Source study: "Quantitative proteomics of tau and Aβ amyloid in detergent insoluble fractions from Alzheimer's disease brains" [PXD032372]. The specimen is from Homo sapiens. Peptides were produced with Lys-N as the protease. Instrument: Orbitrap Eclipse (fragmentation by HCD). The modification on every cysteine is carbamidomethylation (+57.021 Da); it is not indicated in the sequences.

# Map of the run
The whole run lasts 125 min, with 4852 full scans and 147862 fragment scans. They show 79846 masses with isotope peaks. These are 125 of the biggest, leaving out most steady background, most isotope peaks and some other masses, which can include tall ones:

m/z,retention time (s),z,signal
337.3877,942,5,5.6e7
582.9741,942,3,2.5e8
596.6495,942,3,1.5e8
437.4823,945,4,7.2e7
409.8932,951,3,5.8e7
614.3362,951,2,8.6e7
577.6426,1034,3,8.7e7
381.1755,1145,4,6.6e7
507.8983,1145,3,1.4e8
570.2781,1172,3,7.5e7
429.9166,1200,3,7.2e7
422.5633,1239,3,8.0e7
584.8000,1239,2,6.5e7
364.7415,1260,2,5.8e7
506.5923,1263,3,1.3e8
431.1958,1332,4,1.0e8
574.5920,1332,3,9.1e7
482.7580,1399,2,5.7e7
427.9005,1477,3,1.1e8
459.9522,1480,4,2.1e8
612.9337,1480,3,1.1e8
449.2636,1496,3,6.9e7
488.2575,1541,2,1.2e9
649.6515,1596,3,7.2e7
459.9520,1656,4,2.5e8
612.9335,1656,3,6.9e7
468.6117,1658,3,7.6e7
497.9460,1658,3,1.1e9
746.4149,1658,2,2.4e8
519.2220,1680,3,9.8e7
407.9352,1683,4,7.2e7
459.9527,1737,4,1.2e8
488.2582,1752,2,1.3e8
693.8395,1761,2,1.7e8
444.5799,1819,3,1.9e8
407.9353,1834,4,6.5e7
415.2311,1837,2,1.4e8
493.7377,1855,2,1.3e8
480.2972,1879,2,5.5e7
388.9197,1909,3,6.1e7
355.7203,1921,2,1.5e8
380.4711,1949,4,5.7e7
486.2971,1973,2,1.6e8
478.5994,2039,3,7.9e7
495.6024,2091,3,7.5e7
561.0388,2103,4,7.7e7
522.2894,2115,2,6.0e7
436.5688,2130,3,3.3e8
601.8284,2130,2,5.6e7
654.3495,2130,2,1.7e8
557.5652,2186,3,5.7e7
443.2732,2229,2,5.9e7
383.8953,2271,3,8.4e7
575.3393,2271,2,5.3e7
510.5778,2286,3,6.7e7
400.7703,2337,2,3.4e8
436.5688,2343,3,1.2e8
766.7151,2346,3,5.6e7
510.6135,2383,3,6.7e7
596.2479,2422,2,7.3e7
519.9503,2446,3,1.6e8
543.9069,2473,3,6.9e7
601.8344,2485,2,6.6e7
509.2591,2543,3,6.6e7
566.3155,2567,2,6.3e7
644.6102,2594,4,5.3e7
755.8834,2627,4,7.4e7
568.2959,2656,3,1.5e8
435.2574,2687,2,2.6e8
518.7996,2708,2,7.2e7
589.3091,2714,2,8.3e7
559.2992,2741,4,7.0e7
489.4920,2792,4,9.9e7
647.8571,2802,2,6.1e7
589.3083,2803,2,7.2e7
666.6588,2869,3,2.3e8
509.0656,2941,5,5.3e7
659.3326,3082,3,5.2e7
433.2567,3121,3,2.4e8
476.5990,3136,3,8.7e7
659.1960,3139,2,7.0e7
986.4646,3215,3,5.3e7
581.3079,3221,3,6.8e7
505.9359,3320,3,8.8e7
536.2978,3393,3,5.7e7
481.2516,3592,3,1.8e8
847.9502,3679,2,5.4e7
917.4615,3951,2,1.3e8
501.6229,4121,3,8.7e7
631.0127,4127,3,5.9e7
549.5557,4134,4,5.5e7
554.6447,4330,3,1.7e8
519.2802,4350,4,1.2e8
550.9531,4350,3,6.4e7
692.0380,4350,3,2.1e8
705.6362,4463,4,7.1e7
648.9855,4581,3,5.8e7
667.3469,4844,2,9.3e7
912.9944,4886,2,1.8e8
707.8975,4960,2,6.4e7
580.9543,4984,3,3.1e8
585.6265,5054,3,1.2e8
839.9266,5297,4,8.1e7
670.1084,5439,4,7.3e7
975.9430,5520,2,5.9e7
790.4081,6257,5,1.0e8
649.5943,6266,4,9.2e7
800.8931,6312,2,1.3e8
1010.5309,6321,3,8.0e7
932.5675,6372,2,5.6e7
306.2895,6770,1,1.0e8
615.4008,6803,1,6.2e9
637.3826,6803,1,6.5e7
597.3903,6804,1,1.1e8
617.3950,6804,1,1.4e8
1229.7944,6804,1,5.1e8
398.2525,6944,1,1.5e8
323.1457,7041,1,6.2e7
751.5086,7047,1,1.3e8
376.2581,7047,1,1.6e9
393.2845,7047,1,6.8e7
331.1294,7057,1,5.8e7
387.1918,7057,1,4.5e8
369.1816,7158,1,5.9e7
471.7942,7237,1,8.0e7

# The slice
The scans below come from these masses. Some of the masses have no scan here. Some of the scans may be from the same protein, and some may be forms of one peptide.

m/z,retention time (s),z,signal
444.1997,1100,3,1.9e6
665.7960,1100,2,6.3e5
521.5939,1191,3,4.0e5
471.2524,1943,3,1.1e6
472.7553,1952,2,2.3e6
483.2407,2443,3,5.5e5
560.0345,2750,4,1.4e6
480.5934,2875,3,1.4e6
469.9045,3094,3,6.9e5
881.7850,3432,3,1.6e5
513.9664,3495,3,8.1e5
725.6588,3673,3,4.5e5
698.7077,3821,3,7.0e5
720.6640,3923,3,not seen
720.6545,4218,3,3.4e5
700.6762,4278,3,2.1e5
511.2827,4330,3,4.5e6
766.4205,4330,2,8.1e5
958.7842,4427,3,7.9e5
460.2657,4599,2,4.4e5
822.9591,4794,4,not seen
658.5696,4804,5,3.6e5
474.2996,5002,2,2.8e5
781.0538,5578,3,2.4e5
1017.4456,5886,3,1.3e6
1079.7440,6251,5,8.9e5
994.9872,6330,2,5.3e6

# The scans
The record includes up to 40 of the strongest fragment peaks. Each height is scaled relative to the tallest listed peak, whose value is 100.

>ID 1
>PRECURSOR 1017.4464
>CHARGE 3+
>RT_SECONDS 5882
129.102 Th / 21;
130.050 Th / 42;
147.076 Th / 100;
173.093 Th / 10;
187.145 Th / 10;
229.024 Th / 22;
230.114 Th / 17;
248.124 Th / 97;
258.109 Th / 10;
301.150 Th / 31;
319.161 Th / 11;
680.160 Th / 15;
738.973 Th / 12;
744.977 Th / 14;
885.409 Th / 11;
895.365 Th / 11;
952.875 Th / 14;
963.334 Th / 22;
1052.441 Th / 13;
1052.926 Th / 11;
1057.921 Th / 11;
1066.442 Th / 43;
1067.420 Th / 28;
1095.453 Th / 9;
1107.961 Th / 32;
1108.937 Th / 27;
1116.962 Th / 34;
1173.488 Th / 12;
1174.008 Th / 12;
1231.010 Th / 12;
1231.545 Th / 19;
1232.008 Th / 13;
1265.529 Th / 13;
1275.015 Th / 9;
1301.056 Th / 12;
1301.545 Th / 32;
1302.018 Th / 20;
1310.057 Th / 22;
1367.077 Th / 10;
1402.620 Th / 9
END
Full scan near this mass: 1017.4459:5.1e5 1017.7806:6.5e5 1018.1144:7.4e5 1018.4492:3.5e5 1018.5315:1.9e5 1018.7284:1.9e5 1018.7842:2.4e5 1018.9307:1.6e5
Candidate: ETTPLNSQKQLSACEDGEDCQENGVLQ
ID confidence: weak
Alternative assignments: KLDGYYCDHEQGRCYGGRCKTRDR (very weak)
Fragment annotation, assuming the first:
130.050 → y1-NH3
147.076 → y1
1052.441 → b19^2
1173.488 → y10-H2O

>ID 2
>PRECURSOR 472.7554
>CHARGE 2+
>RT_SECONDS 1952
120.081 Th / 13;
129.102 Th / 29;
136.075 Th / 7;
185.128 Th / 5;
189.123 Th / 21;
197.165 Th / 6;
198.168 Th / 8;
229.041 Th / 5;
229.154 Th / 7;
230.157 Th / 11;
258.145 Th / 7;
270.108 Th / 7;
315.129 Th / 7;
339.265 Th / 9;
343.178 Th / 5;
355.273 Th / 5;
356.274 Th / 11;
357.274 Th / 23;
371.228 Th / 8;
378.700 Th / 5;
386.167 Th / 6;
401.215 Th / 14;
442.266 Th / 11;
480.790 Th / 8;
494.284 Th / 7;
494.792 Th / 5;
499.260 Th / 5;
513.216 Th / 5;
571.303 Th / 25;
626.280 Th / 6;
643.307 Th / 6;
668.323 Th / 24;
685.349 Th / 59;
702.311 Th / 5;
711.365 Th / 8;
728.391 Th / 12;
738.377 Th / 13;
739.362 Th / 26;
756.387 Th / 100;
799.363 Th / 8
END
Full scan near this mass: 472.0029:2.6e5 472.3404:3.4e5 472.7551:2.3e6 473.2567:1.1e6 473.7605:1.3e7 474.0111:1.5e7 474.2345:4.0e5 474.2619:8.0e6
Candidate: KEIAENALG
ID confidence: very strong
Fragment annotation:
185.128 → IA internal
189.123 → y2
258.145 → b2
315.129 → AEN internal
343.178 → b6^2
371.228 → b3
378.700 → b7^2
386.167 → AENA internal
442.266 → b4
571.303 → b5
668.323 → b6-NH3
685.349 → b6
728.391 → a7
738.377 → b7-H2O
739.362 → b7-NH3
756.387 → b7

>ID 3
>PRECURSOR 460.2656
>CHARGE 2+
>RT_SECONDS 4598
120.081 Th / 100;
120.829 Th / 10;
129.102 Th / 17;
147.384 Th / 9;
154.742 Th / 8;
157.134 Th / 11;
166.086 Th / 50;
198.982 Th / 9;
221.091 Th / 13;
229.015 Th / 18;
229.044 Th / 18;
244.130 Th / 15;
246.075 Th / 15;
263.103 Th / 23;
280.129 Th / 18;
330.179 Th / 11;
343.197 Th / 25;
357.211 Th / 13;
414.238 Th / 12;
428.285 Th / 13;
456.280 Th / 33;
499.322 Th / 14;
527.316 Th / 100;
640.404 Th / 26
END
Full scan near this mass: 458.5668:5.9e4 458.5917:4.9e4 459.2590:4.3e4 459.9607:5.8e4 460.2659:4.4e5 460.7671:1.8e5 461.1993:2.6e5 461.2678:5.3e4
Candidate: KDVIALNF
ID confidence: very strong
Fragment annotation:
120.081 → imm. F
166.086 → y1
244.130 → b2
263.103 → y2-NH3
280.129 → y2
343.197 → b3
428.285 → a4
456.280 → b4
499.322 → a5
527.316 → b5
640.404 → b6

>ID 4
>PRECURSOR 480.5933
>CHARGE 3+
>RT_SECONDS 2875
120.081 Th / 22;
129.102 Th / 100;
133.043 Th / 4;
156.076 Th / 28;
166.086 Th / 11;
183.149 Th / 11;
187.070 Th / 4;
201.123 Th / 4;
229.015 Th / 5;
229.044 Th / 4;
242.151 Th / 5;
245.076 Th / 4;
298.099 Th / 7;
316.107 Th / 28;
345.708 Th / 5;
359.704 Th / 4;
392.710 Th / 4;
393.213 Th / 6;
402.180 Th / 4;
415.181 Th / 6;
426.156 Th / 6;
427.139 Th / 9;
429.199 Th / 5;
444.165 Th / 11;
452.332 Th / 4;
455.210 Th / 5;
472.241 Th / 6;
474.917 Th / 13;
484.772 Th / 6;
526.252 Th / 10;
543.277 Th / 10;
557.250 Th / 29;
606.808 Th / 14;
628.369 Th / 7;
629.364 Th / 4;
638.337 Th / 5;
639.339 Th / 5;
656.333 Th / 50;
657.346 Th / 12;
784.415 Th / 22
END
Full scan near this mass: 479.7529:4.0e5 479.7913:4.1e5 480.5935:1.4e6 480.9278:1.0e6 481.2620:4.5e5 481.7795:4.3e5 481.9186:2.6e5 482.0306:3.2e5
Candidate: KVEDAIKVLQCH
ID confidence: very strong
Fragment annotation:
133.043 → imm. C(cam)
156.076 → y1
187.070 → DA internal
242.151 → LQ internal
245.076 → ED internal
298.099 → y2-H2O
316.107 → y2
392.710 → y6^2
402.180 → LQC internal
415.181 → VEDA internal
426.156 → y3-H2O
427.139 → y3-NH3
429.199 → EDAI internal
444.165 → y3
455.210 → b4-NH3
472.241 → b4
474.917 → precursor-NH3^3
484.772 → y8^2
526.252 → b5-NH3
543.277 → b5
557.250 → y4
606.808 → y10^2
639.339 → b6-NH3
656.333 → y11^2
784.415 → y6

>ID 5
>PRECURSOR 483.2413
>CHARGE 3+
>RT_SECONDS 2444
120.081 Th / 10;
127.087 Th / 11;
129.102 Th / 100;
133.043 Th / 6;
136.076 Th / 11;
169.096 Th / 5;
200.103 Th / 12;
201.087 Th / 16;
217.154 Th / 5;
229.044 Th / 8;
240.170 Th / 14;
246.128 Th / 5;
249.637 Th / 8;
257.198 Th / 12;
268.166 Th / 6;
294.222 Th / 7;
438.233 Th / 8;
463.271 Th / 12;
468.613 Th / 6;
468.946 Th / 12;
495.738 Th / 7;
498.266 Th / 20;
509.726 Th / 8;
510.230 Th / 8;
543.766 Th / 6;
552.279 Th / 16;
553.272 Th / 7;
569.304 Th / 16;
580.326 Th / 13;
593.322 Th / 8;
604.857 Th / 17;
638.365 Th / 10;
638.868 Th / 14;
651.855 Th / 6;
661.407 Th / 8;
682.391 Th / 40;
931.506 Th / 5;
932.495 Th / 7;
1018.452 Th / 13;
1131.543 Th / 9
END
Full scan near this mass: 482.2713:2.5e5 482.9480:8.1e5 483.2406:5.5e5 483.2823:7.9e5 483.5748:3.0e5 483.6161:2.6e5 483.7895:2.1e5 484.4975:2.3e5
Candidate: KEKEIDDCLVQA
ID confidence: weak
Fragment annotation:
133.043 → imm. C(cam)
200.103 → y2-H2O
201.087 → y2-NH3
498.266 → b4-NH3
509.726 → b8^2
510.230 → b8^2+i
1018.452 → b8
1131.543 → b9

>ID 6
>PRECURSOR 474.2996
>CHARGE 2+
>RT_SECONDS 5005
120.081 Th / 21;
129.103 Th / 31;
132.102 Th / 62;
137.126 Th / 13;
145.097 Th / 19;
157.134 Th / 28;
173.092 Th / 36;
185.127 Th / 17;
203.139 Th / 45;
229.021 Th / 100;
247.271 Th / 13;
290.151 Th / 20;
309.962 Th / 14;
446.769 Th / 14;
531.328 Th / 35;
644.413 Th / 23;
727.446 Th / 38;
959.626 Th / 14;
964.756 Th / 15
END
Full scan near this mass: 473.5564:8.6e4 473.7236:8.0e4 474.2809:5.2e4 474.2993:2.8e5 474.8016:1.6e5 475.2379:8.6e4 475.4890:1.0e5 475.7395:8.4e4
Candidate: KIAFAITAI
ID confidence: strong
Fragment annotation:
120.081 → imm. F
132.102 → y1
145.097 → TA-CO internal
173.092 → TA internal
185.127 → y2-H2O
203.139 → y2
290.151 → AFA internal
531.328 → b5
644.413 → b6
727.446 → b7-H2O

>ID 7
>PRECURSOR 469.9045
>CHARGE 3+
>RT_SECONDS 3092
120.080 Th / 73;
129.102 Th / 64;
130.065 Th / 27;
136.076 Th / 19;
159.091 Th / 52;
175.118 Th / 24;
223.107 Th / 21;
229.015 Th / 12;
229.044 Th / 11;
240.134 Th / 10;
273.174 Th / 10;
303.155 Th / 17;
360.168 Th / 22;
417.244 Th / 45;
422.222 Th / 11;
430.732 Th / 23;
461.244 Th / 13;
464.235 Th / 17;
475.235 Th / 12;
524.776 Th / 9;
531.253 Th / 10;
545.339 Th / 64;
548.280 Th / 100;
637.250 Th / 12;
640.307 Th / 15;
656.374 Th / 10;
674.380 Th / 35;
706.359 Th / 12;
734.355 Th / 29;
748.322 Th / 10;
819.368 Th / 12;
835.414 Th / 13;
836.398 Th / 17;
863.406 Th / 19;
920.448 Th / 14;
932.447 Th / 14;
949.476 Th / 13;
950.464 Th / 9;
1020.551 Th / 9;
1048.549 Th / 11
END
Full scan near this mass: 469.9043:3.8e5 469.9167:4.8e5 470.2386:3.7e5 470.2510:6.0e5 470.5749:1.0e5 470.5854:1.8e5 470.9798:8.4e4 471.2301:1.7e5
Candidate: KDRSYDALVHFG
ID confidence: strong
Fragment annotation:
120.080 → imm. F
136.076 → imm. Y
223.107 → y2
360.168 → y3
464.235 → precursor-NH3^3
475.235 → b8^2
524.776 → b9^2
640.307 → y11^2
748.322 → b6-NH3
819.368 → b7-NH3
836.398 → b7
932.447 → b8-NH3
949.476 → b8
1020.551 → a9
1048.549 → b9

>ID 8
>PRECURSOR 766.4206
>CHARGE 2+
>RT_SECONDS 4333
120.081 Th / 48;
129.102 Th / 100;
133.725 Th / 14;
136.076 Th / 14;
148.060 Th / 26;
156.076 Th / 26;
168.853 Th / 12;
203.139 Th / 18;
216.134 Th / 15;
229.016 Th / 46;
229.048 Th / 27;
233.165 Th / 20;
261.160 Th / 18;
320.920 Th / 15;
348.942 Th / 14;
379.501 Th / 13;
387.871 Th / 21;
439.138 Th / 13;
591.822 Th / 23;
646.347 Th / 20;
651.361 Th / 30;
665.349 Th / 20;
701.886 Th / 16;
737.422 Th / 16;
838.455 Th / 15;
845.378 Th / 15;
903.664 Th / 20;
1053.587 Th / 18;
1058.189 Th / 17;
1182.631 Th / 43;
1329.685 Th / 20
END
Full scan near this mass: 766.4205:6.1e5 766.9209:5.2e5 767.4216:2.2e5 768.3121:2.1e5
Candidate: KSPVAKDVDLEFLA
ID confidence: strong
Fragment annotation:
120.081 → imm. F
203.139 → y2
216.134 → b2
591.822 → b11^2
665.349 → b12^2
1053.587 → b10
1182.631 → b11
1329.685 → b12

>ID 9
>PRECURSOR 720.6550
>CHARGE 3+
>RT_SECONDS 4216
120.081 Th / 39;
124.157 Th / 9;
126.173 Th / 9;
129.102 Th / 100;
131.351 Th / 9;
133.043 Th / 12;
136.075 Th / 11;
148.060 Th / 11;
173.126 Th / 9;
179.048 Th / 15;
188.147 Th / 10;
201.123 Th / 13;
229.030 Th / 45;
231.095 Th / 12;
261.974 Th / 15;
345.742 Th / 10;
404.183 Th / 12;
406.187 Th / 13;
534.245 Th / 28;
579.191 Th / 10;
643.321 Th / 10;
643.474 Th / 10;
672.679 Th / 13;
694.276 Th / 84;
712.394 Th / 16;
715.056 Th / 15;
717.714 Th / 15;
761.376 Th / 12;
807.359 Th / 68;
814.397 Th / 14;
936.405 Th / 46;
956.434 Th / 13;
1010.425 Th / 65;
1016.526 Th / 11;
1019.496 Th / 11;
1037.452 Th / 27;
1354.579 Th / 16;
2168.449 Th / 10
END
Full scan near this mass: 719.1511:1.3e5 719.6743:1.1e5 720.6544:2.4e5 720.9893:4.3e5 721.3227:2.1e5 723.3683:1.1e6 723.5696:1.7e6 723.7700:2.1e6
Candidate: KMTN(deam)GFSGADLTEICQRAC
ID confidence: strong
Fragment annotation:
120.081 → imm. F
133.043 → imm. C(cam)
179.048 → y1
404.183 → y6^2
406.187 → y3
534.245 → y4
694.276 → y5
807.359 → y6
936.405 → y7
1010.425 → b10
1037.452 → y8

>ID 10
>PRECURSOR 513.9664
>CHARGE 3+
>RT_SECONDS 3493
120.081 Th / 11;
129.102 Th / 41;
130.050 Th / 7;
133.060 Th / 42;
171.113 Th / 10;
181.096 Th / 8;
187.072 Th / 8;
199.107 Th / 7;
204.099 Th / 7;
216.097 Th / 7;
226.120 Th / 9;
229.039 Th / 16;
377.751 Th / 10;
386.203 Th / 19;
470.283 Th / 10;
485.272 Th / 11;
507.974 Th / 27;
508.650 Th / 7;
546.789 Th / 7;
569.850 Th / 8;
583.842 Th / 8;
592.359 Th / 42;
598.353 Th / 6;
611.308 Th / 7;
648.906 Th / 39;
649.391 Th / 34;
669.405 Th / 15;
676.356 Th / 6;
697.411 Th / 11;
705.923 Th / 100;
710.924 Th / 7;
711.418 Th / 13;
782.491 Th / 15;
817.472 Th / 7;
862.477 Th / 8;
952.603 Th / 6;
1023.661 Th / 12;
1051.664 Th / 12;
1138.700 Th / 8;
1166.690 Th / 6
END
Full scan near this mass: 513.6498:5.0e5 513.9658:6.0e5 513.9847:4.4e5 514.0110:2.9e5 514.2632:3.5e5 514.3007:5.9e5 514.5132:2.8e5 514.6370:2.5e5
Candidate: KREAALILGVSPTAN
ID confidence: very strong
Fragment annotation:
133.060 → y1
187.072 → y2-NH3
204.099 → y2
569.850 → b11^2
669.405 → b6
782.491 → b7
952.603 → b9
1051.664 → b10
1138.700 → b11

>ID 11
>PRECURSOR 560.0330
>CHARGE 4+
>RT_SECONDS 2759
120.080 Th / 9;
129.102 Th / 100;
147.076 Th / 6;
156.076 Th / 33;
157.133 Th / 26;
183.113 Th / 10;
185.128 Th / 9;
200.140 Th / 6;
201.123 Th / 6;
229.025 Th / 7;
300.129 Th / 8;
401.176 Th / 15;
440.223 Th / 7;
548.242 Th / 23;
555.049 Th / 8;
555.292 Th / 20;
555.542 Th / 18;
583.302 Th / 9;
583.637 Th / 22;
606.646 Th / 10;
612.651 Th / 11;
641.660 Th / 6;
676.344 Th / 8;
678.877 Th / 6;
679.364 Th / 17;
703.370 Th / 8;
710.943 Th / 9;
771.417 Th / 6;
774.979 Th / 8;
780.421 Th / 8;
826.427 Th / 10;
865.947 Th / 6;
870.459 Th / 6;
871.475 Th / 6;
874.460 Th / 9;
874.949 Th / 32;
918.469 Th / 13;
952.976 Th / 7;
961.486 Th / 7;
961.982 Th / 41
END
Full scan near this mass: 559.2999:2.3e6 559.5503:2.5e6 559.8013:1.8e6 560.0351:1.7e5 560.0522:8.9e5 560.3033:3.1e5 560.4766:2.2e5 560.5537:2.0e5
Candidate: KDHLPVSQVVVGDTDRQGSEA
ID confidence: weak
Fragment annotation:
555.542 → precursor-H2O^4
678.877 → b13-H2O^2
679.364 → b13-NH3^2

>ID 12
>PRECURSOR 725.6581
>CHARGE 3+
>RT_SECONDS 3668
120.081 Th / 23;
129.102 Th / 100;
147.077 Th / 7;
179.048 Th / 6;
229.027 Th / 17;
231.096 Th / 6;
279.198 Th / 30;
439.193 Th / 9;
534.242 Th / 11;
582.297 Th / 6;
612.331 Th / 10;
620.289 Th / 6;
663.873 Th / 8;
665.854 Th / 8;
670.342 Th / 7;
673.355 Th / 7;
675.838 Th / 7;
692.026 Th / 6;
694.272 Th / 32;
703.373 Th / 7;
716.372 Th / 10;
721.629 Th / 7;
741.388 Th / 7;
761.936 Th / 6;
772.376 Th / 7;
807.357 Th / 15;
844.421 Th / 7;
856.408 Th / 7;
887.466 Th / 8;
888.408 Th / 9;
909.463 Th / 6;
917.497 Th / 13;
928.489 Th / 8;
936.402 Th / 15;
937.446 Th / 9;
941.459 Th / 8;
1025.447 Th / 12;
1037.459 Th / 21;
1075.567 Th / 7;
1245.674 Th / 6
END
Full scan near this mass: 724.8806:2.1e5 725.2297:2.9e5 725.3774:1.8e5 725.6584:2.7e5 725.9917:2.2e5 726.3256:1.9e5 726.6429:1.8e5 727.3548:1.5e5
Compared with scan 9, this peptide measures about 15.01 Da heavier. Recurring here: that scan's y1, y4, y5, y6, y7 and y8. Moved by the same mass: scan 9's b10 to 1025.447.
Candidate: KM(ox)TNGFSGADLTEICQRAC
ID confidence: strong
Fragment annotation:
120.081 → imm. F
179.048 → y1
534.242 → y4
620.289 → b12^2
694.272 → y5
807.357 → y6
936.402 → y7
1025.447 → b10
1037.459 → y8

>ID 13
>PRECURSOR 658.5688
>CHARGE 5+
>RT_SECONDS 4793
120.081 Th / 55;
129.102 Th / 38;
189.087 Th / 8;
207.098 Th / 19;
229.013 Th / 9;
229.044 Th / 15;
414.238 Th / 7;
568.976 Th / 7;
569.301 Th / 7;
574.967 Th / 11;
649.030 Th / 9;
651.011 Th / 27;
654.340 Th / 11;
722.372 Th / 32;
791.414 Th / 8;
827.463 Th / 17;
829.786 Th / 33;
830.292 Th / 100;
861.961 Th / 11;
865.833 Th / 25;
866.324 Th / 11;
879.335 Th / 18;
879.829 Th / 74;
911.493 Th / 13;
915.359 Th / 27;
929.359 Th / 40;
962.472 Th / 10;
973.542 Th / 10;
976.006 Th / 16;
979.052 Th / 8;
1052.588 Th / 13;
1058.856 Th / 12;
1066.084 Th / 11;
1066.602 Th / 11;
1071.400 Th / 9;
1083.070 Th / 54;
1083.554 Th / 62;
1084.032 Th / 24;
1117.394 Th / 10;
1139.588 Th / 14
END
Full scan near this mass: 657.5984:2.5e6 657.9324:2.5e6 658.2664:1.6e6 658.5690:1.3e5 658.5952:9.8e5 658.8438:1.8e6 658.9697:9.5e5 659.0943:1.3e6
Candidate: KQIEINTISASFGGLASRTPAVHRHVLSVLS
ID confidence: weak
Fragment annotation:
120.081 → b2-H2O^2
414.238 → b7^2
827.463 → b7
979.052 → y19^2
1052.588 → y20^2

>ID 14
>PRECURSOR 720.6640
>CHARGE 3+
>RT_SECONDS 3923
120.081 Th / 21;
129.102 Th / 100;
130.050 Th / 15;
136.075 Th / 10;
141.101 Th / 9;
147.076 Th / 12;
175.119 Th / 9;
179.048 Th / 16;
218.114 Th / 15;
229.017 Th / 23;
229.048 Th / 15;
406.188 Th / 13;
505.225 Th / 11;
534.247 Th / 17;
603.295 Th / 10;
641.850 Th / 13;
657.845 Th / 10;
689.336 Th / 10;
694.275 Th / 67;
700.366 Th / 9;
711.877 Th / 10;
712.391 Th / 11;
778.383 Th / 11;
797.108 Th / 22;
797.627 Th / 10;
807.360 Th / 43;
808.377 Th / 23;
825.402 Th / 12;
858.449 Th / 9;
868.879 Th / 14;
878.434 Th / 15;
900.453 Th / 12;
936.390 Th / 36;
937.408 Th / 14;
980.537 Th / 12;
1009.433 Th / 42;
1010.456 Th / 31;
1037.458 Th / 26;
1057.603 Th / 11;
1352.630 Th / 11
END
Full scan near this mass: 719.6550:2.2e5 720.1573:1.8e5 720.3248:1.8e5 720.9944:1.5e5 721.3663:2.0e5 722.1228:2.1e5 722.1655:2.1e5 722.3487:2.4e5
Candidate: KMTNGFSGADLTEICQRAC isolated at M+1
ID confidence: strong
Fragment annotation:
120.081 → imm. F
179.048 → y1
406.188 → y3
505.225 → b10^2
534.247 → y4
603.295 → b12-H2O^2
694.275 → y5
807.360 → y6
868.879 → b16-NH3^2
936.390 → y7
1009.433 → b10
1037.458 → y8
1352.630 → b13

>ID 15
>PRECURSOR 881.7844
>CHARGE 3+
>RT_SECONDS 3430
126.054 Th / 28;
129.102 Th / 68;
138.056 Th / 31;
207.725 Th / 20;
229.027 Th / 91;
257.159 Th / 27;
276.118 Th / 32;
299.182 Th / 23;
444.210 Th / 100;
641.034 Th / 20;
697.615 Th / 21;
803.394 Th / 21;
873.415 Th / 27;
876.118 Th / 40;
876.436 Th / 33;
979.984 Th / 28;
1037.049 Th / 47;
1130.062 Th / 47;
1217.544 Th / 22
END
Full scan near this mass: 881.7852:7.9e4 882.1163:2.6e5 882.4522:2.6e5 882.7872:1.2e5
Candidate: KQQPEPASELGHSLNENVLKPAQE
ID confidence: strong
Fragment annotation:
257.159 → b2
276.118 → y2
444.210 → y4
873.415 → b16^2
876.118 → precursor-NH3^3
979.984 → b18^2
1130.062 → y21^2

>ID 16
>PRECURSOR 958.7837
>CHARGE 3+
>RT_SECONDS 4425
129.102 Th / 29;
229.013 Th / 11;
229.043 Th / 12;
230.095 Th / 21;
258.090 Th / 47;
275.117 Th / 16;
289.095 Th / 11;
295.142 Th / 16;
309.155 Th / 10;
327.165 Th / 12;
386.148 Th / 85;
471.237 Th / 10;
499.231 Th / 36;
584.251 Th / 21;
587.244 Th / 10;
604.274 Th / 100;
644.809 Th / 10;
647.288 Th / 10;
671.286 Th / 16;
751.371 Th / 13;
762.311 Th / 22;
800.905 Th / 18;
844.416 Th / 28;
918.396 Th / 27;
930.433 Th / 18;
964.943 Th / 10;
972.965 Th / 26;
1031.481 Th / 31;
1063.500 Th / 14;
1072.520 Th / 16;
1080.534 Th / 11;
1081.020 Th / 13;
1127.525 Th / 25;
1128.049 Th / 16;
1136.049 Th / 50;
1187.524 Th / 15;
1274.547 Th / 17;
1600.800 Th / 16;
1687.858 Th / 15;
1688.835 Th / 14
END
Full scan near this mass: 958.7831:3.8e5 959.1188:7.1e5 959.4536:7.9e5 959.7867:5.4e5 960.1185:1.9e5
Candidate: KDCGSVDGVIKEVNVSPCPTQPCQLS
ID confidence: strong
Fragment annotation:
230.095 → PC-CO internal
258.090 → PC internal
289.095 → CQ internal
309.155 → PTQ-H2O internal
327.165 → PTQ internal
386.148 → b3-H2O
499.231 → PCQL internal
584.251 → PCPTQ internal
587.244 → y5-NH3
604.274 → y5
644.809 → b12^2
647.288 → b6
751.371 → b14^2
762.311 → b7
800.905 → b15^2
844.416 → b16^2
918.396 → b9
930.433 → y8
972.965 → b18^2
1031.481 → b10
1063.500 → b20-NH3^2
1127.525 → b21-NH3^2
1136.049 → b21^2
1187.524 → y10
1274.547 → y11
1600.800 → b15
1687.858 → b16

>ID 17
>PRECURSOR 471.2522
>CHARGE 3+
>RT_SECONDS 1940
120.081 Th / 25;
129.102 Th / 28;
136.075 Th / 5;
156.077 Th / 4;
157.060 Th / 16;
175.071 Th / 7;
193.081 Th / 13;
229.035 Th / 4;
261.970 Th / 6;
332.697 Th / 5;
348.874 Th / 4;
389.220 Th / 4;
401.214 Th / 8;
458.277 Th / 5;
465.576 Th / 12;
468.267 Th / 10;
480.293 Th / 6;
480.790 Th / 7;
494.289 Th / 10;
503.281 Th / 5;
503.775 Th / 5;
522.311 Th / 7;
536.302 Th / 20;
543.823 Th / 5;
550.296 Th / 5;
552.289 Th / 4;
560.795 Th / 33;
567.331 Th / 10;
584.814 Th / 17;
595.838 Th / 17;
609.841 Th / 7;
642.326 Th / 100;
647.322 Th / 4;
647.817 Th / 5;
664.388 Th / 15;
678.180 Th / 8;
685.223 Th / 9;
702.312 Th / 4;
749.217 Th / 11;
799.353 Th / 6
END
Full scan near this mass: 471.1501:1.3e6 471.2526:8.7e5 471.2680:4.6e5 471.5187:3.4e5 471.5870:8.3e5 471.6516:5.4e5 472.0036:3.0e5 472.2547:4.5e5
Candidate: KYNSRAAALFRD
ID confidence: strong
Fragment annotation:
120.081 → imm. F
136.075 → imm. Y
465.576 → precursor-NH3^3
503.775 → y9^2
550.296 → y4
552.289 → y10-NH3^2
560.795 → y10^2
642.326 → y11^2

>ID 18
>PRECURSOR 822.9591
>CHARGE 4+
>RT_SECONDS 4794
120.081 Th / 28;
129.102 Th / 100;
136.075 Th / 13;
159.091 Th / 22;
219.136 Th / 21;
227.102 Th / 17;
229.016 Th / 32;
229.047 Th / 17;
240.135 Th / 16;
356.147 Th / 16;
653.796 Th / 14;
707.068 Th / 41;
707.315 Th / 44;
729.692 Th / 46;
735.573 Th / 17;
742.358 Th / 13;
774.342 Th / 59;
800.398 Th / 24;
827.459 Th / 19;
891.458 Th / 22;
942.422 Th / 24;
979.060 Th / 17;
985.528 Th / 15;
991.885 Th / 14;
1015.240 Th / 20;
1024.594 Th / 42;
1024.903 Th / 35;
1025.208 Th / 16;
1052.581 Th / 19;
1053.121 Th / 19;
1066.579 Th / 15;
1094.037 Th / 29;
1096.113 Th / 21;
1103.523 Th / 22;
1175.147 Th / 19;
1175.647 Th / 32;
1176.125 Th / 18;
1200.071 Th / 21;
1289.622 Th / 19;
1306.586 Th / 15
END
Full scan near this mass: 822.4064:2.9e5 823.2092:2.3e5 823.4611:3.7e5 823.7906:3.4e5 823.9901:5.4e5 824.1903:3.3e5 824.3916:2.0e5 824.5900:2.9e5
Candidate: KQIEINTISASFGGLASRTPAVHRHVLSVLS
ID confidence: weak
Fragment annotation:
120.081 → b2-H2O^2
219.136 → y2
240.135 → b2-NH3
827.459 → b7
979.060 → y19^2
1052.581 → y20^2
1096.113 → y21^2
1175.147 → y23^2
1175.647 → y23^2+i

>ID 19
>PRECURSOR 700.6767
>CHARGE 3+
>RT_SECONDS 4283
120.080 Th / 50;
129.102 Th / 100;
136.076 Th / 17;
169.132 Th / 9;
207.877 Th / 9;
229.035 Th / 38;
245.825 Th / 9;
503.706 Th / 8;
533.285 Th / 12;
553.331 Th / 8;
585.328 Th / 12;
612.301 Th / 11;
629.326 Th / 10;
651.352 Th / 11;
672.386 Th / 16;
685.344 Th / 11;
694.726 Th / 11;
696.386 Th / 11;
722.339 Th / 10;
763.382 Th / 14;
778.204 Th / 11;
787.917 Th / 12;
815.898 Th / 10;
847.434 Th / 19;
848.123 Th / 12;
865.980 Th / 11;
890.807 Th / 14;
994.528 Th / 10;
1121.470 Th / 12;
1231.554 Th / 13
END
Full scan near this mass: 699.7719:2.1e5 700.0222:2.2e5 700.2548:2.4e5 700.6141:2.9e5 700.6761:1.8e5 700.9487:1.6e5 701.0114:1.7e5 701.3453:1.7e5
Candidate: KESVNAAFEM(ox)TLTEGSKLE
ID confidence: weak
Fragment annotation:
120.080 → imm. F
533.285 → y5
612.301 → b6-NH3
629.326 → b6
763.382 → y7
847.434 → b8

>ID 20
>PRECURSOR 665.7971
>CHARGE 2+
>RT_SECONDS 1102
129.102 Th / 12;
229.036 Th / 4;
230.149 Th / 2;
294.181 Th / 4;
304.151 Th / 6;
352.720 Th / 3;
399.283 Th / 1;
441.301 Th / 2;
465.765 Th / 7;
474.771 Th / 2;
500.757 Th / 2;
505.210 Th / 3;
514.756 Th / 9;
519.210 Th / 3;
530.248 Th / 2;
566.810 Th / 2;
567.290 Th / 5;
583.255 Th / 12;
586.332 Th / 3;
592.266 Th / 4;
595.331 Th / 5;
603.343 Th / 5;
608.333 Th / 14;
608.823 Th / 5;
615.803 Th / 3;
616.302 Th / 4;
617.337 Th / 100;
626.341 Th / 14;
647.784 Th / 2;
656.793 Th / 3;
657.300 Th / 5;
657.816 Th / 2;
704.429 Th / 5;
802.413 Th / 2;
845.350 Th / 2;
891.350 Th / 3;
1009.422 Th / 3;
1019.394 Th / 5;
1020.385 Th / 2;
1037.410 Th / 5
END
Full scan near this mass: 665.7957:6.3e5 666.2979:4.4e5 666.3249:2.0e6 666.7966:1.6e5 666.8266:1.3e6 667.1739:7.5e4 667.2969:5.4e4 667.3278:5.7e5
Candidate: KSREDCCTKF
ID confidence: strong
Fragment annotation:
294.181 → y2
519.210 → b8^2
583.255 → b9^2
616.302 → b5
656.793 → precursor-H2O^2
657.300 → precursor-H2O^2+i
1009.422 → a8
1019.394 → b8-H2O
1020.385 → b8-NH3
1037.410 → b8

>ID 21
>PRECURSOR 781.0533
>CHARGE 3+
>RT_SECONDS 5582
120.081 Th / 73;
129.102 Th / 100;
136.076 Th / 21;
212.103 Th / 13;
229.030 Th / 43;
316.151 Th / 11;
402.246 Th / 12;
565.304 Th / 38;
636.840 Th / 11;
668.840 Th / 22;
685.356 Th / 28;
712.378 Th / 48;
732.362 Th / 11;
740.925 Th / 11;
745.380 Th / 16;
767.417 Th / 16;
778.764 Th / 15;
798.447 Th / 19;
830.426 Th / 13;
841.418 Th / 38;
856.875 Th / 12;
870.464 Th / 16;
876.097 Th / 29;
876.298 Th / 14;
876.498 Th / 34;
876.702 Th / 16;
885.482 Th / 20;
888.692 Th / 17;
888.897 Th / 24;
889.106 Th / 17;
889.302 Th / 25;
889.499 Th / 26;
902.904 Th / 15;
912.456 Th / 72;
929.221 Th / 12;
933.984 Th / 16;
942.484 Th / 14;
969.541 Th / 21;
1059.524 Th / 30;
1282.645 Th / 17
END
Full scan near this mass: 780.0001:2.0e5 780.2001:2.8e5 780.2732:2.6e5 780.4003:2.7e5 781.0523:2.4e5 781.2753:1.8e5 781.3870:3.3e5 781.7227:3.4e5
Candidate: KEELNAISGPNEFAEFYNRL
ID confidence: very strong
Fragment annotation:
120.081 → imm. F
136.076 → imm. Y
212.103 → PN internal
402.246 → y3
565.304 → y4
685.356 → b6
712.378 → y5
798.447 → b7
841.418 → y6
885.482 → b8
912.456 → y7
942.484 → b9
1059.524 → y8
1282.645 → b12

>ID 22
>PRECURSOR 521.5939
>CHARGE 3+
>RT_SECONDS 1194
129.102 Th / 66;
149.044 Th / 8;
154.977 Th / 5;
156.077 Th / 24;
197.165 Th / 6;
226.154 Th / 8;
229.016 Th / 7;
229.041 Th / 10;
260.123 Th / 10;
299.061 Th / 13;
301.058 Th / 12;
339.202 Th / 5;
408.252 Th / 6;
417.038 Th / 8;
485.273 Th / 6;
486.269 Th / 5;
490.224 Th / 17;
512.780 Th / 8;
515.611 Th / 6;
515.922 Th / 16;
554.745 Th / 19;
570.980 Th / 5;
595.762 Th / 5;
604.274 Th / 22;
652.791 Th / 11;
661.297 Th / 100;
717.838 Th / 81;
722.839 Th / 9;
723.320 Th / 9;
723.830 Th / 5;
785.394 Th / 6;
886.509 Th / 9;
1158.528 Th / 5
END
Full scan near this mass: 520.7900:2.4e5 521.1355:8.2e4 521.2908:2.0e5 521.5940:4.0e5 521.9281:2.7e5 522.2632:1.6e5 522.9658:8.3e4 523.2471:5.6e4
Candidate: KLNVEGTERGSCGR
ID confidence: strong
Fragment annotation:
339.202 → b3-NH3
490.224 → y9^2
515.922 → precursor-NH3^3
554.745 → y10^2
595.762 → y11-NH3^2
604.274 → y11^2
652.791 → y12-NH3^2
661.297 → y12^2
717.838 → y13^2

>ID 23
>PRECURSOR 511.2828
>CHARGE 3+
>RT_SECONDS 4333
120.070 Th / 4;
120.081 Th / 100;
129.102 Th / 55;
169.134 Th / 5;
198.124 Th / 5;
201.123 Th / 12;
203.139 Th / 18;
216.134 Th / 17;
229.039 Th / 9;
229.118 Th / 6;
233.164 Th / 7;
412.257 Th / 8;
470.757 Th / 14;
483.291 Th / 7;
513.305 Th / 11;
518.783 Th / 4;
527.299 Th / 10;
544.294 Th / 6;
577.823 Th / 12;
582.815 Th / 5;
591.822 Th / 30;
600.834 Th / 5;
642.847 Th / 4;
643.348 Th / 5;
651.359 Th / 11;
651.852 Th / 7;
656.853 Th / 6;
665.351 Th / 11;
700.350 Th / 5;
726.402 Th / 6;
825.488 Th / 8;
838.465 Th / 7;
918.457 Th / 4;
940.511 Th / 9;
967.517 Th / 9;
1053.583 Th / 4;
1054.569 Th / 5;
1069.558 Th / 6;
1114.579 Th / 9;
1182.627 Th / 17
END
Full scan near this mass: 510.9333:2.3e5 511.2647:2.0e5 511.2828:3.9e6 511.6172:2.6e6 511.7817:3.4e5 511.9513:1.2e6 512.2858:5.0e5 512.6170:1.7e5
Same neutral mass as scan 8, in a different charge state and at about the same time. Shared peaks include that scan's b2, b10, b11, b11^2, b12^2 and y2.
Candidate: KSPVAKDVDLEFLA
ID confidence: very strong
Fragment annotation:
120.081 → imm. F
198.124 → b2-H2O
201.123 → DL-CO internal
203.139 → y2
216.134 → b2
229.118 → DL internal
412.257 → b4
470.757 → b9^2
483.291 → b5
518.783 → b10-NH3^2
527.299 → b10^2
582.815 → b11-H2O^2
591.822 → b11^2
656.853 → b12-NH3^2
665.351 → b12^2
726.402 → b7
825.488 → b8
940.511 → b9
1053.583 → b10
1182.627 → b11

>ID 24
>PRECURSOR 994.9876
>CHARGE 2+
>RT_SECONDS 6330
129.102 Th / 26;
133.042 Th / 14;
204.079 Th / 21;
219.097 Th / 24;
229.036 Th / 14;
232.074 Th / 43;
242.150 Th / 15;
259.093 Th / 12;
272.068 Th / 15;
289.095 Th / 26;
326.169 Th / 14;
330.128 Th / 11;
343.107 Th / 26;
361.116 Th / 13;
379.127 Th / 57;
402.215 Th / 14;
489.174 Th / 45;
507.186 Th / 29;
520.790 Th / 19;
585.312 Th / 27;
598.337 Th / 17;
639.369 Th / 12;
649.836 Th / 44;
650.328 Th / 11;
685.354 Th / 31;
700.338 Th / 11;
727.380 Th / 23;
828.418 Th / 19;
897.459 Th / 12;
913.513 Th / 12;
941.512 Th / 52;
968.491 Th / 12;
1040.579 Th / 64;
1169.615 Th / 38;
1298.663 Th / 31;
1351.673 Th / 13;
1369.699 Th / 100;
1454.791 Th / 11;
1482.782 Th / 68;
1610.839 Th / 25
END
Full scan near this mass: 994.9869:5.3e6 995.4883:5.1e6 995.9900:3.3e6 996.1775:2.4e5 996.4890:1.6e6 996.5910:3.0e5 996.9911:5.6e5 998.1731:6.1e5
Candidate: KICPVETLVEEAIQCAE
ID confidence: very strong
Fragment annotation:
133.042 → imm. C(cam)
204.079 → CA-CO internal
219.097 → y2
232.074 → CA internal
242.150 → IQ internal
259.093 → EE internal
289.095 → QC internal
326.169 → PVE internal
330.128 → EEA internal
361.116 → y3-H2O
379.127 → y3
402.215 → b3
489.174 → y4-H2O
507.186 → y4
520.790 → b9^2
585.312 → b10^2
598.337 → b5
639.369 → PVETLV internal
649.836 → b11^2
685.354 → b12^2
727.380 → b6
828.418 → b7
913.513 → a8
941.512 → b8
1040.579 → b9
1169.615 → b10
1298.663 → b11
1369.699 → b12
1454.791 → a13
1482.782 → b13
1610.839 → b14

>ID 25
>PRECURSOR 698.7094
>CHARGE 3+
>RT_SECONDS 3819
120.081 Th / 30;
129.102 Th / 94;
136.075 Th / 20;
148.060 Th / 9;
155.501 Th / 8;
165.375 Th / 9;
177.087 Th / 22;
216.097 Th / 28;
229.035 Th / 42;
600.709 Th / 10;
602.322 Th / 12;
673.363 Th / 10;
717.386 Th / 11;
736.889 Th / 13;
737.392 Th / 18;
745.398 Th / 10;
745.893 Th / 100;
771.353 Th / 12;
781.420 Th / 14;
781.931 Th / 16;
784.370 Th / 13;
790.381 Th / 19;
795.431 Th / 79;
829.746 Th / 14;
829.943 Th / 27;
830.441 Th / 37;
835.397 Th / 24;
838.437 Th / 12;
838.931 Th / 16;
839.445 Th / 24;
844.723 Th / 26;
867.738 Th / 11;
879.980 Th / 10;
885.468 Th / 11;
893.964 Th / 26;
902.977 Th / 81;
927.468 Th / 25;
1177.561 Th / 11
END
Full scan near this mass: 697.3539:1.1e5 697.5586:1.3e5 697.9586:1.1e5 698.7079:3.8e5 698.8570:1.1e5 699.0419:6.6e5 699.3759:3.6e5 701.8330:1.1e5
Candidate: KVKEGKIFDDVSSGVSQLAS
ID confidence: strong
Fragment annotation:
120.081 → imm. F
177.087 → y2
216.097 → SQ internal
717.386 → b13^2
736.889 → b14-H2O^2
737.392 → b14-H2O^2+i
745.893 → b14^2
795.431 → b15^2
829.943 → b16-H2O^2
830.441 → b16-NH3^2
893.964 → b17-H2O^2
902.977 → b17^2

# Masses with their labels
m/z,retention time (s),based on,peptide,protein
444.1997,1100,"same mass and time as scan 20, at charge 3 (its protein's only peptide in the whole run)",KSREDCCTKF,GPM6B (rests on one peptide)
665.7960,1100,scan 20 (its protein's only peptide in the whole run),KSREDCCTKF,GPM6B (rests on one peptide)
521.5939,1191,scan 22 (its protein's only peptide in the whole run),KLNVEGTERGSCGR,ADAM11 (rests on one peptide)
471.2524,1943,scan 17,KYNSRAAALFRD,ARFGAP1
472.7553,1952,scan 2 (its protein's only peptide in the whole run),KEIAENALG,HNRNPH3 (rests on one peptide)
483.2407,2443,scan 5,KEKEIDDCLVQA (uncertain),"REEP1, if the peptide is right"
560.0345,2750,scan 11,KDHLPVSQVVVGDTDRQGSEA (uncertain),"CNTNAP2, if the peptide is right"
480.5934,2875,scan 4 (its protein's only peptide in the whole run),KVEDAIKVLQCH,NUDT4 (or a close relative) (rests on one peptide)
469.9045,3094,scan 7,KDRSYDALVHFG,REEP1
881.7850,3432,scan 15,KQQPEPASELGHSLNENVLKPAQE,a variant or close relative of ARFGAP1
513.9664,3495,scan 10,KREAALILGVSPTAN,DNAJC19
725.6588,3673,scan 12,KM(ox)TNGFSGADLTEICQRAC,VCP
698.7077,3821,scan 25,KVKEGKIFDDVSSGVSQLAS,ARFGAP1
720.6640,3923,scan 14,KMTNGFSGADLTEICQRAC isolated at M+1,VCP
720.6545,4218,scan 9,KMTN(deam)GFSGADLTEICQRAC,VCP
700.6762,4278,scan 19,KESVNAAFEM(ox)TLTEGSKLE (uncertain),"ECHS1, if the peptide is right"
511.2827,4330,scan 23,KSPVAKDVDLEFLA,VCP
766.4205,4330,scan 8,KSPVAKDVDLEFLA,VCP
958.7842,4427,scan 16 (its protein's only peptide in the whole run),KDCGSVDGVIKEVNVSPCPTQPCQLS,NPC2 (rests on one peptide)
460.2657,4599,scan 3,KDVIALNF,CNTNAP2
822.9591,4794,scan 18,KQIEINTISASFGGLASRTPAVHRHVLSVLS (uncertain),"GSS, if the peptide is right"
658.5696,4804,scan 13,KQIEINTISASFGGLASRTPAVHRHVLSVLS (uncertain),"GSS, if the peptide is right"
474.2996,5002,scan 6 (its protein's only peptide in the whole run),KIAFAITAI,RPS18 (rests on one peptide)
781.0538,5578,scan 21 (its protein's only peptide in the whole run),KEELNAISGPNEFAEFYNRL,SF3A3 (rests on one peptide)
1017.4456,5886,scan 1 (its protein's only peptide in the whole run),ETTPLNSQKQLSACEDGEDCQENGVLQ (uncertain),"SLC6A4, if the peptide is right (rests on one peptide)"
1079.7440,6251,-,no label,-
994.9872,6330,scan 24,KICPVETLVEEAIQCAE,ECHS1

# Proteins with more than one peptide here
- Scans 8, 9, 12, 14 and 23: 2 peptides of Transitional endoplasmic reticulum ATPase (VCP, P55072). These scans cover residues 663-695 of its 806 residues.
- Scans 15, 17 and 25: 3 peptides of ADP-ribosylation factor GTPase-activating protein 1 (ARFGAP1, Q8N6T3) or of its close relatives.